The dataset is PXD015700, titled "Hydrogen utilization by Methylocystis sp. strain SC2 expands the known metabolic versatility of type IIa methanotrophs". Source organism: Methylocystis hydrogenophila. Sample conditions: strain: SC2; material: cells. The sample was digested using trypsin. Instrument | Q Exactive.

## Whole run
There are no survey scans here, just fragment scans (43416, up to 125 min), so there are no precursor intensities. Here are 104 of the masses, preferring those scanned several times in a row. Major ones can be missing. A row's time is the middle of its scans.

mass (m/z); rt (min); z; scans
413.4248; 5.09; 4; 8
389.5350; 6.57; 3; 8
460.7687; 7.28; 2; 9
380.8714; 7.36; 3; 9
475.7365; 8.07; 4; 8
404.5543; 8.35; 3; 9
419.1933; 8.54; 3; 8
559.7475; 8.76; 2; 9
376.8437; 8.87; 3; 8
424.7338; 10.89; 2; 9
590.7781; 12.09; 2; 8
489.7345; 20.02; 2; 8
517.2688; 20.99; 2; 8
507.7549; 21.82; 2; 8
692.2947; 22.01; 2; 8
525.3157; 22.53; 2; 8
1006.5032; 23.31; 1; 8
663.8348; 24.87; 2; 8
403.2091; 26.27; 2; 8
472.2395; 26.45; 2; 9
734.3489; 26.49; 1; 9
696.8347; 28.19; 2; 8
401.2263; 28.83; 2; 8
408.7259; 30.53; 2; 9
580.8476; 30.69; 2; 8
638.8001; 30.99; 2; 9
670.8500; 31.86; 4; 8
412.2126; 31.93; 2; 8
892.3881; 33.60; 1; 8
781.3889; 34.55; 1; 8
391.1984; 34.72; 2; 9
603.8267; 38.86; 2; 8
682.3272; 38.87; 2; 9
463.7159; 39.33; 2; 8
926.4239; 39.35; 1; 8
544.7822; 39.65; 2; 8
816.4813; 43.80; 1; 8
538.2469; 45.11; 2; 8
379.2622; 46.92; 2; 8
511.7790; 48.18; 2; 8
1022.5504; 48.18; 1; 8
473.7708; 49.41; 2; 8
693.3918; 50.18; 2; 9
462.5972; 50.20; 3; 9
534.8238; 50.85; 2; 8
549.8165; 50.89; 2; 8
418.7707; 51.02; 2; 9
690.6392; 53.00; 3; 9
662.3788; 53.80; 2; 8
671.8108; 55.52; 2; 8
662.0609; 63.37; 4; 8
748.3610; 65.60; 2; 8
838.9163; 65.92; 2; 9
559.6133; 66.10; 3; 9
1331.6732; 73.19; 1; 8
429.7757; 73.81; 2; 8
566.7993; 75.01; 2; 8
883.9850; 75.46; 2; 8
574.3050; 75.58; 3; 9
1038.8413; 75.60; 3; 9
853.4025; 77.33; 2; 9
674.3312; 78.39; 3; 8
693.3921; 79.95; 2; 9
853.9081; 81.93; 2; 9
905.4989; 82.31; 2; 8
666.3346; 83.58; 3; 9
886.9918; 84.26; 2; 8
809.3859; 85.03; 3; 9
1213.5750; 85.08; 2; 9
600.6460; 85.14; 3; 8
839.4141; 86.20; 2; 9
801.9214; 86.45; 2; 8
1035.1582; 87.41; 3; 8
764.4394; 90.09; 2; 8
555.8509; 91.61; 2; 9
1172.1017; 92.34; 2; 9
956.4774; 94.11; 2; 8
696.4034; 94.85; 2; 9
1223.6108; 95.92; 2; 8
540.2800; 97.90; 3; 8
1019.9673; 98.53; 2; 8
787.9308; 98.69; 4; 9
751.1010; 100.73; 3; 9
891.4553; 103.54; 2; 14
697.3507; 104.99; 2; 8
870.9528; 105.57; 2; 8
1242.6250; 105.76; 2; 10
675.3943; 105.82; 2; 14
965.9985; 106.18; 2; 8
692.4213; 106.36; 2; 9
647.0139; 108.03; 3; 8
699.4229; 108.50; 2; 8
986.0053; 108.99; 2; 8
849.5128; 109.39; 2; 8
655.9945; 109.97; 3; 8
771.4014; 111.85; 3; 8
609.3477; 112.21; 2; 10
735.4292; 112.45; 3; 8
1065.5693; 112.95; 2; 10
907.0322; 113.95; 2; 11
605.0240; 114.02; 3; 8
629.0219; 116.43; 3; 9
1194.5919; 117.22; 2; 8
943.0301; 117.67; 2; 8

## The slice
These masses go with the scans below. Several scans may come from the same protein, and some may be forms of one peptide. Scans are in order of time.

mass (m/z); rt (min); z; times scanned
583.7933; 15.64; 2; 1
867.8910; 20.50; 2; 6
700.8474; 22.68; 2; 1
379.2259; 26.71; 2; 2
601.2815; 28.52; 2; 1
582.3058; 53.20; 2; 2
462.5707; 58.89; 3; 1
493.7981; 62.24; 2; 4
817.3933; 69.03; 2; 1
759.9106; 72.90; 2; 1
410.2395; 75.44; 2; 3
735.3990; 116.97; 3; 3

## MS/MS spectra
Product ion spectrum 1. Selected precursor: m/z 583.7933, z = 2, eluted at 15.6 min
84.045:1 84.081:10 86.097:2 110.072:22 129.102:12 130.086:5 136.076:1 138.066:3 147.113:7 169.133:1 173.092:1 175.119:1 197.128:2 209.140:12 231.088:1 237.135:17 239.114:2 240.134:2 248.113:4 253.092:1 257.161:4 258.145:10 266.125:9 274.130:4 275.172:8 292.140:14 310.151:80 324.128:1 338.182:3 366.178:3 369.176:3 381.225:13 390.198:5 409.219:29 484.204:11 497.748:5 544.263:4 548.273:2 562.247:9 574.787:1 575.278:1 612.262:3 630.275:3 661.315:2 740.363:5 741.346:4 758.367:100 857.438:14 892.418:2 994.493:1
Fragment ions:
147.113	y1
275.172	y2
390.198	y3
562.247	y5
661.315	y6
758.367	y7
857.438	y8
994.493	y9
497.748	y9++
548.273	y10++
173.092	b2
310.151	b3
409.219	b4
892.418	b9
129.102	y1-H2O
130.086	y1-NH3
257.161	y2-H2O
258.145	y2-NH3
740.363	y7-H2O
741.346	y7-NH3
292.140	b3-H2O
381.225	a4
574.787	parent-H2O++
575.278	parent-NH3++
169.133	int(VP-CO)
197.128	int(VP)
209.140	int(HV-CO)
237.135	int(HV)
239.114	int(TH)
338.182	int(THV)
369.176	int(PVGD)
484.204	int(PVGDD)
612.262	int(PVGDDQ)
84.045	Imm-Q-NH3
84.081	Imm-K-NH3
110.072	Imm-H
Proposed peptide: ATHVPVGDDQK
Estimated confidence: 99%
From: Tryptophan--tRNA ligase (trpS, A0ABX6EJY2, Methylocystis rosea)

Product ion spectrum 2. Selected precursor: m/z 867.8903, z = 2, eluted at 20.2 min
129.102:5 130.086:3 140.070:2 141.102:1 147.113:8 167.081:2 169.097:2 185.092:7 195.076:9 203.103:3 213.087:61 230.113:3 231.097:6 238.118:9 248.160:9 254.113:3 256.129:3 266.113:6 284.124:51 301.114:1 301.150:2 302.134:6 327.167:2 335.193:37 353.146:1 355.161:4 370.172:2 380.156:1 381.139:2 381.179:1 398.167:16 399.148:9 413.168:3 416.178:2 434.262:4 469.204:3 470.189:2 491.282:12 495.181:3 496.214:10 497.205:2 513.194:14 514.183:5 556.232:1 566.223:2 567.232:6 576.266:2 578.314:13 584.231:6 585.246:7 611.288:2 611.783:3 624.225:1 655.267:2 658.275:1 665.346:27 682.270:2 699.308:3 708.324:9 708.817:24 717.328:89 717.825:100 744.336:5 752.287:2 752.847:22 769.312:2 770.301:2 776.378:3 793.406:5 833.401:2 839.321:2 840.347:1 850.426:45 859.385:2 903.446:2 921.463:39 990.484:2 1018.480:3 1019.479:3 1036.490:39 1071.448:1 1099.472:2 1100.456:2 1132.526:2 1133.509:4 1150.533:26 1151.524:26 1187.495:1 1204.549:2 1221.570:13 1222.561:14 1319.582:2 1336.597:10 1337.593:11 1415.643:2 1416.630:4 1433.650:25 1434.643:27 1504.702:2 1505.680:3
Fragment ions: no ion series assigned
Proposed peptide: unassigned

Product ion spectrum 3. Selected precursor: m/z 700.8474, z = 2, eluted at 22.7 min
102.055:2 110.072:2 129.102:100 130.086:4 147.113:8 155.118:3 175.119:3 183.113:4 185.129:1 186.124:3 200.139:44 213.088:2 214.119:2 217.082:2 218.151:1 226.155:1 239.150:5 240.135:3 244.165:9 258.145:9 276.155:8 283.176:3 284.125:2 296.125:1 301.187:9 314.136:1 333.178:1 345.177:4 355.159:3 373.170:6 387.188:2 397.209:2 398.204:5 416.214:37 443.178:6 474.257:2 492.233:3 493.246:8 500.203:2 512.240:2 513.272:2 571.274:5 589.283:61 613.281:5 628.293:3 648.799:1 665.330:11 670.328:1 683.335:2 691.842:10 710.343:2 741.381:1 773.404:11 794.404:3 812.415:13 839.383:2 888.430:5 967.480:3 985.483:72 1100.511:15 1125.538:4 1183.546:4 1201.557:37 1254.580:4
Fragment ions:
147.113	y1
276.155	y2
492.233	y4
589.283	y5
773.404	y7
888.430	y8
985.483	y9
493.246	y9++
1100.511	y10
1201.557	y11
665.330	y12++
200.139	b2
301.187	b3
416.214	b4
513.272	b5
628.293	b6
812.415	b8
1125.538	b11
1254.580	b12
129.102	y1-H2O
130.086	y1-NH3
258.145	y2-H2O
387.188	y3-H2O
571.274	y5-H2O
967.480	y9-H2O
1183.546	y11-H2O
183.113	b2-NH3
283.176	b3-H2O
398.204	b4-H2O
794.404	b8-H2O
691.842	parent-H2O++
185.129	int(AL)
213.088	int(DP)
217.082	int(TD)
284.125	int(PDA)
296.125	int(TDP-H2O)
314.136	int(TDP)
345.177	int(KTD)
397.209	int(PDAL)
443.178	int(PSEE)
102.055	Imm-E
Proposed peptide: AKTDPDALPSEEK
Estimated confidence: 99%
From: Tryptophan--tRNA ligase (trpS, A0ABX6EJY2, Methylocystis rosea)

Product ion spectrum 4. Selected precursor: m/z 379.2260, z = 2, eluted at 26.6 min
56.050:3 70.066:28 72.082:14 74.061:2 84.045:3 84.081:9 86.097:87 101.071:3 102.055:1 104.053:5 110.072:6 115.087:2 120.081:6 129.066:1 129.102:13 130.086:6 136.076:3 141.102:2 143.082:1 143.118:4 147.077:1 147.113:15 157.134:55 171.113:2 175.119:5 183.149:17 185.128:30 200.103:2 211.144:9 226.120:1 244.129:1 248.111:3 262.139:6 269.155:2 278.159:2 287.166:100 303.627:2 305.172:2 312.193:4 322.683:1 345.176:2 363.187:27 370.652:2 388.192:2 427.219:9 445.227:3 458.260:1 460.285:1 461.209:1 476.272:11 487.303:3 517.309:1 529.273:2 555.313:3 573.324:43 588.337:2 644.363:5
Fragment ions:
147.113	y1
262.139	y2
363.187	y3
476.272	y4
573.324	y5
287.166	y5++
644.363	y6
322.683	y6++
185.128	b2
129.102	y1-H2O
130.086	y1-NH3
244.129	y2-H2O
345.176	y3-H2O
458.260	y4-H2O
555.313	y5-H2O
278.159	y5-H2O++
157.134	a2
183.149	int(PI-CO)
211.144	int(PI)
312.193	int(PIT)
427.219	int(PITD)
70.066	Imm-P
74.061	Imm-T
84.081	Imm-K-NH3
86.097	Imm-L/I
Proposed peptide: LAPITDK
Estimated confidence: 99%
From: Tryptophan--tRNA ligase (trpS, A0ABX6EJY2, Methylocystis rosea)

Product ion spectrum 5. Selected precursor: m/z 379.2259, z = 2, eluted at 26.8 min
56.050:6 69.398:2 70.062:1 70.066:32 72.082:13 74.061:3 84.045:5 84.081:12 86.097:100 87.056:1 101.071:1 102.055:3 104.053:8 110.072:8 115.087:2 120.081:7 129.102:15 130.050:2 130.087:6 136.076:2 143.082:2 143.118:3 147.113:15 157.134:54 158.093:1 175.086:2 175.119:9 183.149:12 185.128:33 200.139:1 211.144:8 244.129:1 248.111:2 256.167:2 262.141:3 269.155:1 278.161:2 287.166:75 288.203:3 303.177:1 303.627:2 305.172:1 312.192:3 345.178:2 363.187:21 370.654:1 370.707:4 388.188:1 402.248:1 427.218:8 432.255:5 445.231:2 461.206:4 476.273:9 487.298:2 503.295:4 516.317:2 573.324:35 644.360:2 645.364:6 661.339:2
The same precursor as scan 4 and at about the same time. The peaks in common include scan 4's b2, y1, y2, y3, y4, y5, y5++ and y6.
Fragment ions:
147.113	y1
262.141	y2
363.187	y3
476.273	y4
573.324	y5
287.166	y5++
644.360	y6
185.128	b2
129.102	y1-H2O
130.087	y1-NH3
244.129	y2-H2O
345.178	y3-H2O
278.161	y5-H2O++
157.134	a2
183.149	int(PI-CO)
211.144	int(PI)
312.192	int(PIT)
427.218	int(PITD)
70.066	Imm-P
74.061	Imm-T
84.081	Imm-K-NH3
86.097	Imm-L/I
Proposed peptide: LAPITDK
Estimated confidence: 99%
From: Tryptophan--tRNA ligase (trpS, A0ABX6EJY2, Methylocystis rosea)

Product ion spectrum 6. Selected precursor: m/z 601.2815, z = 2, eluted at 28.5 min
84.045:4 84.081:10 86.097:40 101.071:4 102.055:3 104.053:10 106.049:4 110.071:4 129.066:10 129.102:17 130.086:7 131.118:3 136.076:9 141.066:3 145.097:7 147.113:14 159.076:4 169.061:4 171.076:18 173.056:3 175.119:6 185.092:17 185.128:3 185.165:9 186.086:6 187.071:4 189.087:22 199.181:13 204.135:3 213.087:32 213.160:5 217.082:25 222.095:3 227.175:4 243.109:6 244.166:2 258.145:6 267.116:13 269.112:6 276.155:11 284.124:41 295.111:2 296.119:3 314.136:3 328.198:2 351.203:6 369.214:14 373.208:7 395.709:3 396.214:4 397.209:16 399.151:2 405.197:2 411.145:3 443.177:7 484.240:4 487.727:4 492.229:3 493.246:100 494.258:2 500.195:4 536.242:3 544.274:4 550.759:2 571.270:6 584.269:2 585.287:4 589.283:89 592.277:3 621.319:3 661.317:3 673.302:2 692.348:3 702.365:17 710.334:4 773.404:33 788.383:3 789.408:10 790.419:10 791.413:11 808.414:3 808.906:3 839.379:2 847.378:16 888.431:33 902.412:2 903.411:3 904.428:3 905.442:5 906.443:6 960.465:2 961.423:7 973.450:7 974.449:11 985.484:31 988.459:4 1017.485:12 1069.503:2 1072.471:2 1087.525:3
Compared with scan 3, this peptide measures about 199.13 Da lighter. The peaks in common include scan 3's y1, y2, y4, y5, y7, y8, y9 and y9++. Moved by the same mass: scan 3's b4 to 217.082 (b2 here), b5 to 314.136 (b3 here).
Fragment ions:
147.113	y1
276.155	y2
405.197	y3
492.229	y4
589.283	y5
702.365	y6
773.404	y7
888.431	y8
985.484	y9
493.246	y9++
550.759	y10++
217.082	b2
314.136	b3
500.195	b5
710.334	b7
129.102	y1-H2O
130.086	y1-NH3
258.145	y2-H2O
571.270	y5-H2O
484.240	y9-H2O++
189.087	a2
592.277	parent-H2O++
159.076	int(DA-CO)
185.092	int(PS)
185.128	int(AL)
187.071	int(DA)
213.087	int(DP)
284.124	int(PDA)
369.214	int(ALPS)
397.209	int(PDAL)
399.151	int(DPDA)
443.177	int(PSEE)
494.258	int(PDALP)
84.045	Imm-E-H2O
84.081	Imm-K-NH3
86.097	Imm-L/I
102.055	Imm-E
Proposed peptide: TDPDALPSEEK
Estimated confidence: 99%
From: Tryptophan--tRNA ligase (trpS, A0ABX6EJY2, Methylocystis rosea)

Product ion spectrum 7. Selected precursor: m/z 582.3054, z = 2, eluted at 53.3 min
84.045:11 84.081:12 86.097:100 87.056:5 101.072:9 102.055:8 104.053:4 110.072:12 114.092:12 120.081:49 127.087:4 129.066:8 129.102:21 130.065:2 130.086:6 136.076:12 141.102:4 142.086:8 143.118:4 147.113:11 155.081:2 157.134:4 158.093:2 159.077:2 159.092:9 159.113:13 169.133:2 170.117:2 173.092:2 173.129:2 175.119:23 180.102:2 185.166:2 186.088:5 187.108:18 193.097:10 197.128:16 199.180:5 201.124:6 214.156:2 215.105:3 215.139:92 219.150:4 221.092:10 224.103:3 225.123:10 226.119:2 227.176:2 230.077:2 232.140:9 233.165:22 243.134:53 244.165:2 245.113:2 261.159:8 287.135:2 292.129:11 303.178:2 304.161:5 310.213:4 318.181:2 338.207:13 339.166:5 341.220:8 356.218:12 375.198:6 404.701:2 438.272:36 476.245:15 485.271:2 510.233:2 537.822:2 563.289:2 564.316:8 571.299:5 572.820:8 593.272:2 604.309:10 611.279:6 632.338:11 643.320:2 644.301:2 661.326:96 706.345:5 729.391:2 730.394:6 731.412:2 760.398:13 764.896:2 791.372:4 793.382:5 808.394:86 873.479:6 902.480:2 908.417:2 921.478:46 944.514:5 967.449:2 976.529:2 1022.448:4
Fragment ions: no ion series assigned
Proposed peptide: no confident match

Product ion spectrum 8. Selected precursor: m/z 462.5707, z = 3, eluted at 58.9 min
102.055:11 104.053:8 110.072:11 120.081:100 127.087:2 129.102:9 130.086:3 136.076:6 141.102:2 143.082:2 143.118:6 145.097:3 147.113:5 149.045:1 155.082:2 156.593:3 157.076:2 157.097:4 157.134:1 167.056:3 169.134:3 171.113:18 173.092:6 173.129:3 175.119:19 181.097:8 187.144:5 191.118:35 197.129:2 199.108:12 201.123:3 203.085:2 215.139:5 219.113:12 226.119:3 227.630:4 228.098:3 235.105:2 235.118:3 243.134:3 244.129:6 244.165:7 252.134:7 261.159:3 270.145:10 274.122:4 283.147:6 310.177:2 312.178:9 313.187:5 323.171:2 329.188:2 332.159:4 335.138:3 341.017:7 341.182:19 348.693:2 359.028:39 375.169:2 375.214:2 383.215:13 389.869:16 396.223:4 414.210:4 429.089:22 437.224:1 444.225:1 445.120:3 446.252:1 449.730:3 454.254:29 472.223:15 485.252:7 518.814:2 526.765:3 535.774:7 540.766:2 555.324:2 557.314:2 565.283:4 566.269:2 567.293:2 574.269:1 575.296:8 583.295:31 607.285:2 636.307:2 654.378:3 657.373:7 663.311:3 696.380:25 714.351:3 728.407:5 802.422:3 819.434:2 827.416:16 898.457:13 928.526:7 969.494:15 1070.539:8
Fragment ions:
175.119	y1
312.178	y2
156.593	y2++
383.215	y3
454.254	y4
227.630	y4++
583.295	y5
696.380	y6
348.693	y6++
827.416	y7
414.210	y7++
898.457	y8
449.730	y8++
969.494	y9
485.252	y9++
1070.539	y10
535.774	y10++
389.869	y11+++
219.113	b2
437.224	y4-NH3
565.283	y5-H2O
566.269	y5-NH3
283.147	y5-H2O++
526.765	y10-H2O++
575.296	y11-H2O++
191.118	a2
143.082	int(AA)
145.097	int(TA-CO)
155.082	int(TA-H2O)
171.113	int(PT-CO)
173.092	int(TA)
181.097	int(PT-H2O)
199.108	int(PT)
203.085	int(AM)
215.139	int(LE-CO)
226.119	int(TAA-H2O)
243.134	int(LE)
244.129	int(TAA)
252.134	int(APT-H2O)
270.145	int(APT)
274.122	int(AAM)
341.182	int(APTA)
375.169	int(TAAM)
472.223	int(PTAAM)
102.055	Imm-E
104.053	Imm-M
110.072	Imm-H
120.081	Imm-F
Proposed peptide: FAPTAAMLEAAHR
Estimated confidence: 99%
From: Aminotransferase (EHO51_09915, A0A3G8MBN9, Methylocystis rosea)

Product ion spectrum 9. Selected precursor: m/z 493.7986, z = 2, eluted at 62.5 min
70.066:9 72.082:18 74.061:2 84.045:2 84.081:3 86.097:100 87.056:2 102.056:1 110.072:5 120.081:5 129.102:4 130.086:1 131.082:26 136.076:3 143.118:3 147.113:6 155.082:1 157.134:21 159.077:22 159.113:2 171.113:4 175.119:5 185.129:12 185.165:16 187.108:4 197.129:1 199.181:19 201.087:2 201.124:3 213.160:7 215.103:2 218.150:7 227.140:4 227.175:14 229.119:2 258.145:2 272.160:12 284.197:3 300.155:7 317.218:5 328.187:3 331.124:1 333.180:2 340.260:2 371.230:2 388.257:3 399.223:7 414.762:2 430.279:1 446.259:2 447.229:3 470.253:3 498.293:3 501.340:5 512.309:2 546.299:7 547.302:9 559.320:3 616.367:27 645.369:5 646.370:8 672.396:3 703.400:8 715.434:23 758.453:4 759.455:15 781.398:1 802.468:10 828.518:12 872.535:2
Fragment ions:
147.113	y1
218.150	y2
317.218	y3
388.257	y4
501.340	y5
616.367	y6
715.434	y7
828.518	y8
414.762	y8++
159.077	b2
272.160	b3
371.230	b4
129.102	y1-H2O
130.086	y1-NH3
201.124	y2-NH3
131.082	a2
143.118	int(AV-CO)
157.134	int(AL-CO)
171.113	int(AV)
185.129	int(AL)
185.165	int(LV-CO)
187.108	int(VD-CO)
213.160	int(LV)
215.103	int(VD)
229.119	int(DL)
284.197	int(ALV)
300.155	int(DLA)
328.187	int(LVD)
399.223	int(ALVD)
72.082	Imm-V
84.081	Imm-K-NH3
86.097	Imm-L/I
Proposed peptide: SALVDLAVAK
Estimated confidence: 99%
From: Tryptophan--tRNA ligase (trpS, A0ABX6EJY2, Methylocystis rosea)
Likely also present: LLLVVNASR, charge 2, m/z 492.81; its peaks: y1 175.119, b2 227.175, b3 340.260, y4 447.229, y5 546.299, y6 645.369, y7 758.453

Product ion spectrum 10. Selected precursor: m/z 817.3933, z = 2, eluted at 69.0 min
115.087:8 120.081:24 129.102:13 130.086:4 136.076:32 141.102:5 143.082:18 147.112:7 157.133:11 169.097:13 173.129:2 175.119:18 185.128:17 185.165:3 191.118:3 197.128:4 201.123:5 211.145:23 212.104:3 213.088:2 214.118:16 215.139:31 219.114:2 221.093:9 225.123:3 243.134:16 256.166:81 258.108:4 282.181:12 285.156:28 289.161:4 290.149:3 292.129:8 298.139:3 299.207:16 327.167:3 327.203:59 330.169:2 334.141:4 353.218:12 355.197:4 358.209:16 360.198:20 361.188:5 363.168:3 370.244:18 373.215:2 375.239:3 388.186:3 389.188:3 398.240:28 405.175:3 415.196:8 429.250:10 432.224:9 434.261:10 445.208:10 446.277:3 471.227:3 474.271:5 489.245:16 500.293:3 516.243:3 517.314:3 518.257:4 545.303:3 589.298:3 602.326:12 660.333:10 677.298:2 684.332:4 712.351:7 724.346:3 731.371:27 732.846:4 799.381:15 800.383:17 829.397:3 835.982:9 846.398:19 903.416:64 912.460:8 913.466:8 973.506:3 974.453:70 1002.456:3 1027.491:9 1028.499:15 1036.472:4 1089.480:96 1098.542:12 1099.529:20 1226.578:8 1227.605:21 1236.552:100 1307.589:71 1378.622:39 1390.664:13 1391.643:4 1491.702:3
Fragment ions:
175.119	y1
289.161	y2
360.198	y3
489.245	y4
602.326	y5
846.398	y7
974.453	y9
1089.480	y10
1236.552	y11
1307.589	y12
1378.622	y13
1491.702	y14
143.082	b2
256.166	b3
327.203	b4
398.240	b5
545.303	b6
660.333	b7
731.371	b8
903.416	b10
471.227	y4-H2O
115.087	a2
299.207	a4
370.244	a5
517.314	a6
157.133	int(AL-CO)
185.128	int(AL)
191.118	int(AF-CO)
215.139	int(EL-CO)
219.114	int(AF)
225.123	int(EL-H2O)
243.134	int(EL)
290.149	int(AAF)
334.141	int(AFD)
405.175	int(AAFD)
120.081	Imm-F
Proposed peptide: AALAAFDAGDELEANR
Estimated confidence: 99%
From: Aminotransferase (EHO51_09915, A0A3G8MBN9, Methylocystis rosea)

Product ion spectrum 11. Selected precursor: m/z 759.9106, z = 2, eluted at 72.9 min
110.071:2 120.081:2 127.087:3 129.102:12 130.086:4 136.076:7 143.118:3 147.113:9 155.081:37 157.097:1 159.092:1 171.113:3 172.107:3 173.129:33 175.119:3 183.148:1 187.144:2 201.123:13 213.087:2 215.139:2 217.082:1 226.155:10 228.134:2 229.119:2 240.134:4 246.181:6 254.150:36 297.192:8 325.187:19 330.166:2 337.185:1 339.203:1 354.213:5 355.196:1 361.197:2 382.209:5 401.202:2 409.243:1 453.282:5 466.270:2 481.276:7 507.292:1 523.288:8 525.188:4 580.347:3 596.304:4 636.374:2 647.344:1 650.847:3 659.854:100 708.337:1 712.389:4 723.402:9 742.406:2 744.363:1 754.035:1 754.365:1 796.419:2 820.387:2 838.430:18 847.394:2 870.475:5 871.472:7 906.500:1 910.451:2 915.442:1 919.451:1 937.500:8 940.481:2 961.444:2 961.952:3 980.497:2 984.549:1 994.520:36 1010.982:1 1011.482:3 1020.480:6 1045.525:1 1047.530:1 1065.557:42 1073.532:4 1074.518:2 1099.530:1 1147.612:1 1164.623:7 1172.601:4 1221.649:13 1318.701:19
Fragment ions:
147.113	y1
246.181	y2
409.243	y3
466.270	y4
523.288	y5
636.374	y6
723.402	y7
838.430	y8
937.500	y9
994.520	y10
1065.557	y11
1164.623	y12
1221.649	y13
1318.701	y14
659.854	y14++
201.123	b2
355.196	b4
796.419	b9
129.102	y1-H2O
130.086	y1-NH3
650.847	y14-H2O++
337.185	b4-H2O
507.292	b6-H2O
173.129	a2
127.087	int(PG-CO)
143.118	int(VA-CO)
155.081	int(PG)
157.097	int(GV)
171.113	int(VA)
228.134	int(GVA)
254.150	int(VPG)
325.187	int(PGVA)
382.209	int(PGVAG)
481.276	int(PGVAGV)
136.076	Imm-Y
Proposed peptide: TVPGVAGVDSLGGYVK
Estimated confidence: 99%
From: CusA/CzcA family heavy metal efflux RND transporter (F7D13_09165, A0ABX6EID2, Methylocystis rosea)

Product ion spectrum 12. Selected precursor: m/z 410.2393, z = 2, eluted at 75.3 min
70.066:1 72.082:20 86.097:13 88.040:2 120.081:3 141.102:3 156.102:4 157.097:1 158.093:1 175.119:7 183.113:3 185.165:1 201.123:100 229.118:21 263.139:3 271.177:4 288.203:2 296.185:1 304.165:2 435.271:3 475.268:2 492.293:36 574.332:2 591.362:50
Fragment ions:
175.119	y1
288.203	y2
435.271	y3
492.293	y4
591.362	y5
296.185	y5++
229.118	b2
158.093	y1-NH3
271.177	y2-NH3
475.268	y4-NH3
574.332	y5-NH3
88.040	a1
201.123	a2
157.097	int(VG)
304.165	int(VGF)
72.082	Imm-V
86.097	Imm-L/I
120.081	Imm-F
Proposed peptide: DIVGFLR
Estimated confidence: 95%
From: Tryptophan--tRNA ligase (trpS, A0ABX6EJY2, Methylocystis rosea)

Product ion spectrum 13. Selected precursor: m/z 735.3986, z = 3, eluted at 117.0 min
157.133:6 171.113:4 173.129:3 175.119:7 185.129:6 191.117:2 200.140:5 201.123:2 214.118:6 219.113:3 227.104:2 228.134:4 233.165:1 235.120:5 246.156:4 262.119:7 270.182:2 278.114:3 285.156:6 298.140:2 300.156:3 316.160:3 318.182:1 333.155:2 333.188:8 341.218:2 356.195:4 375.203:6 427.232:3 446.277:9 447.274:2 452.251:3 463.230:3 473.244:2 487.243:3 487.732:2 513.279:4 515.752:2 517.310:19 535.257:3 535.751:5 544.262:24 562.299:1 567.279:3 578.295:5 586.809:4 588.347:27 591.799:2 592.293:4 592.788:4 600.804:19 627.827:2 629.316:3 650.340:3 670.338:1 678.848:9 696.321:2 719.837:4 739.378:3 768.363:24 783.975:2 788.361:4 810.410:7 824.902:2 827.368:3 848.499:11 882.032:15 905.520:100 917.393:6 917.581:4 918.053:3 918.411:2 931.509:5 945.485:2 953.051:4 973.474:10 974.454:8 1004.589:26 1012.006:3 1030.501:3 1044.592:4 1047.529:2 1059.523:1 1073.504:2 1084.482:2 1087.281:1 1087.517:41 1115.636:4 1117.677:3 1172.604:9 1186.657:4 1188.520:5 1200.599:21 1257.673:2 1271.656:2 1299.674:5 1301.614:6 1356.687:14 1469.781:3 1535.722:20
Fragment ions:
246.156	y2
333.188	y3
446.277	y4
517.310	y5
588.347	y6
848.499	y8
905.520	y9
1004.589	y10
1117.677	y11
171.113	b2
300.156	b3
513.279	b5
739.378	b7
810.410	b8
973.474	b9
487.243	b9++
1087.517	b10
544.262	b10++
1200.599	b11
600.804	b11++
1299.674	b12
650.340	b12++
1356.687	b13
678.848	b13++
1469.781	b14
316.160	y3-NH3
535.257	b10-H2O++
535.751	b10-NH3++
591.799	b11-H2O++
592.293	b11-NH3++
670.338	b13-NH3++
945.485	a9
1059.523	a10
1172.604	a11
157.133	int(AL-CO)
173.129	int(LS-CO)
185.129	int(AL)
191.117	int(FA-CO)
200.140	int(NL-CO)
201.123	int(LS)
219.113	int(FA)
227.104	int(PE)
228.134	int(NL)
270.182	int(LVG)
278.114	int(YN)
298.140	int(PEA)
318.182	int(GIF)
Proposed peptide: GLEGRPEAYNLVGIFAALSGR(+14.02)
Estimated confidence: 65%
From: Tryptophan--tRNA ligase (trpS, A0ABX6EJY2, Methylocystis rosea), if the peptide is right

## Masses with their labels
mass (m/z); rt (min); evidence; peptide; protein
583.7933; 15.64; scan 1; ATHVPVGDDQK; trpS
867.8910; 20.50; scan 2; unknown; -
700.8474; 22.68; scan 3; AKTDPDALPSEEK; trpS
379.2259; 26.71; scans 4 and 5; LAPITDK; trpS
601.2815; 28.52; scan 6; TDPDALPSEEK; trpS
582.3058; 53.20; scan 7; unknown; -
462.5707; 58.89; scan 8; FAPTAAMLEAAHR; Aminotransferase (A0A3G8MBN9)
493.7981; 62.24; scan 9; SALVDLAVAK; trpS
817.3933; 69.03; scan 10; AALAAFDAGDELEANR; Aminotransferase (A0A3G8MBN9)
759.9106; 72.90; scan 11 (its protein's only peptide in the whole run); TVPGVAGVDSLGGYVK; CusA/CzcA family heavy metal efflux RND transporter (A0ABX6EID2) (rests on one peptide)
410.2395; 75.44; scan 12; DIVGFLR; trpS
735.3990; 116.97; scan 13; GLEGRPEAYNLVGIFAALSGR(+14.02) (uncertain); trpS, if the peptide is right

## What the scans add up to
- Scans 1, 3, 4, 5, 6, 9 and 12: 6 peptides of Tryptophan--tRNA ligase (trpS, A0ABX6EJY2, Methylocystis rosea). These scans cover residues 143-153, 235-247, 287-303 and 338-344 of its 344 residues. Scan 13 may belong here too.
- Scans 8 and 10: 2 peptides of Aminotransferase (EHO51_09915, A0A3G8MBN9, Methylocystis rosea). These scans cover residues 136-148 and 260-275 of its 371 residues.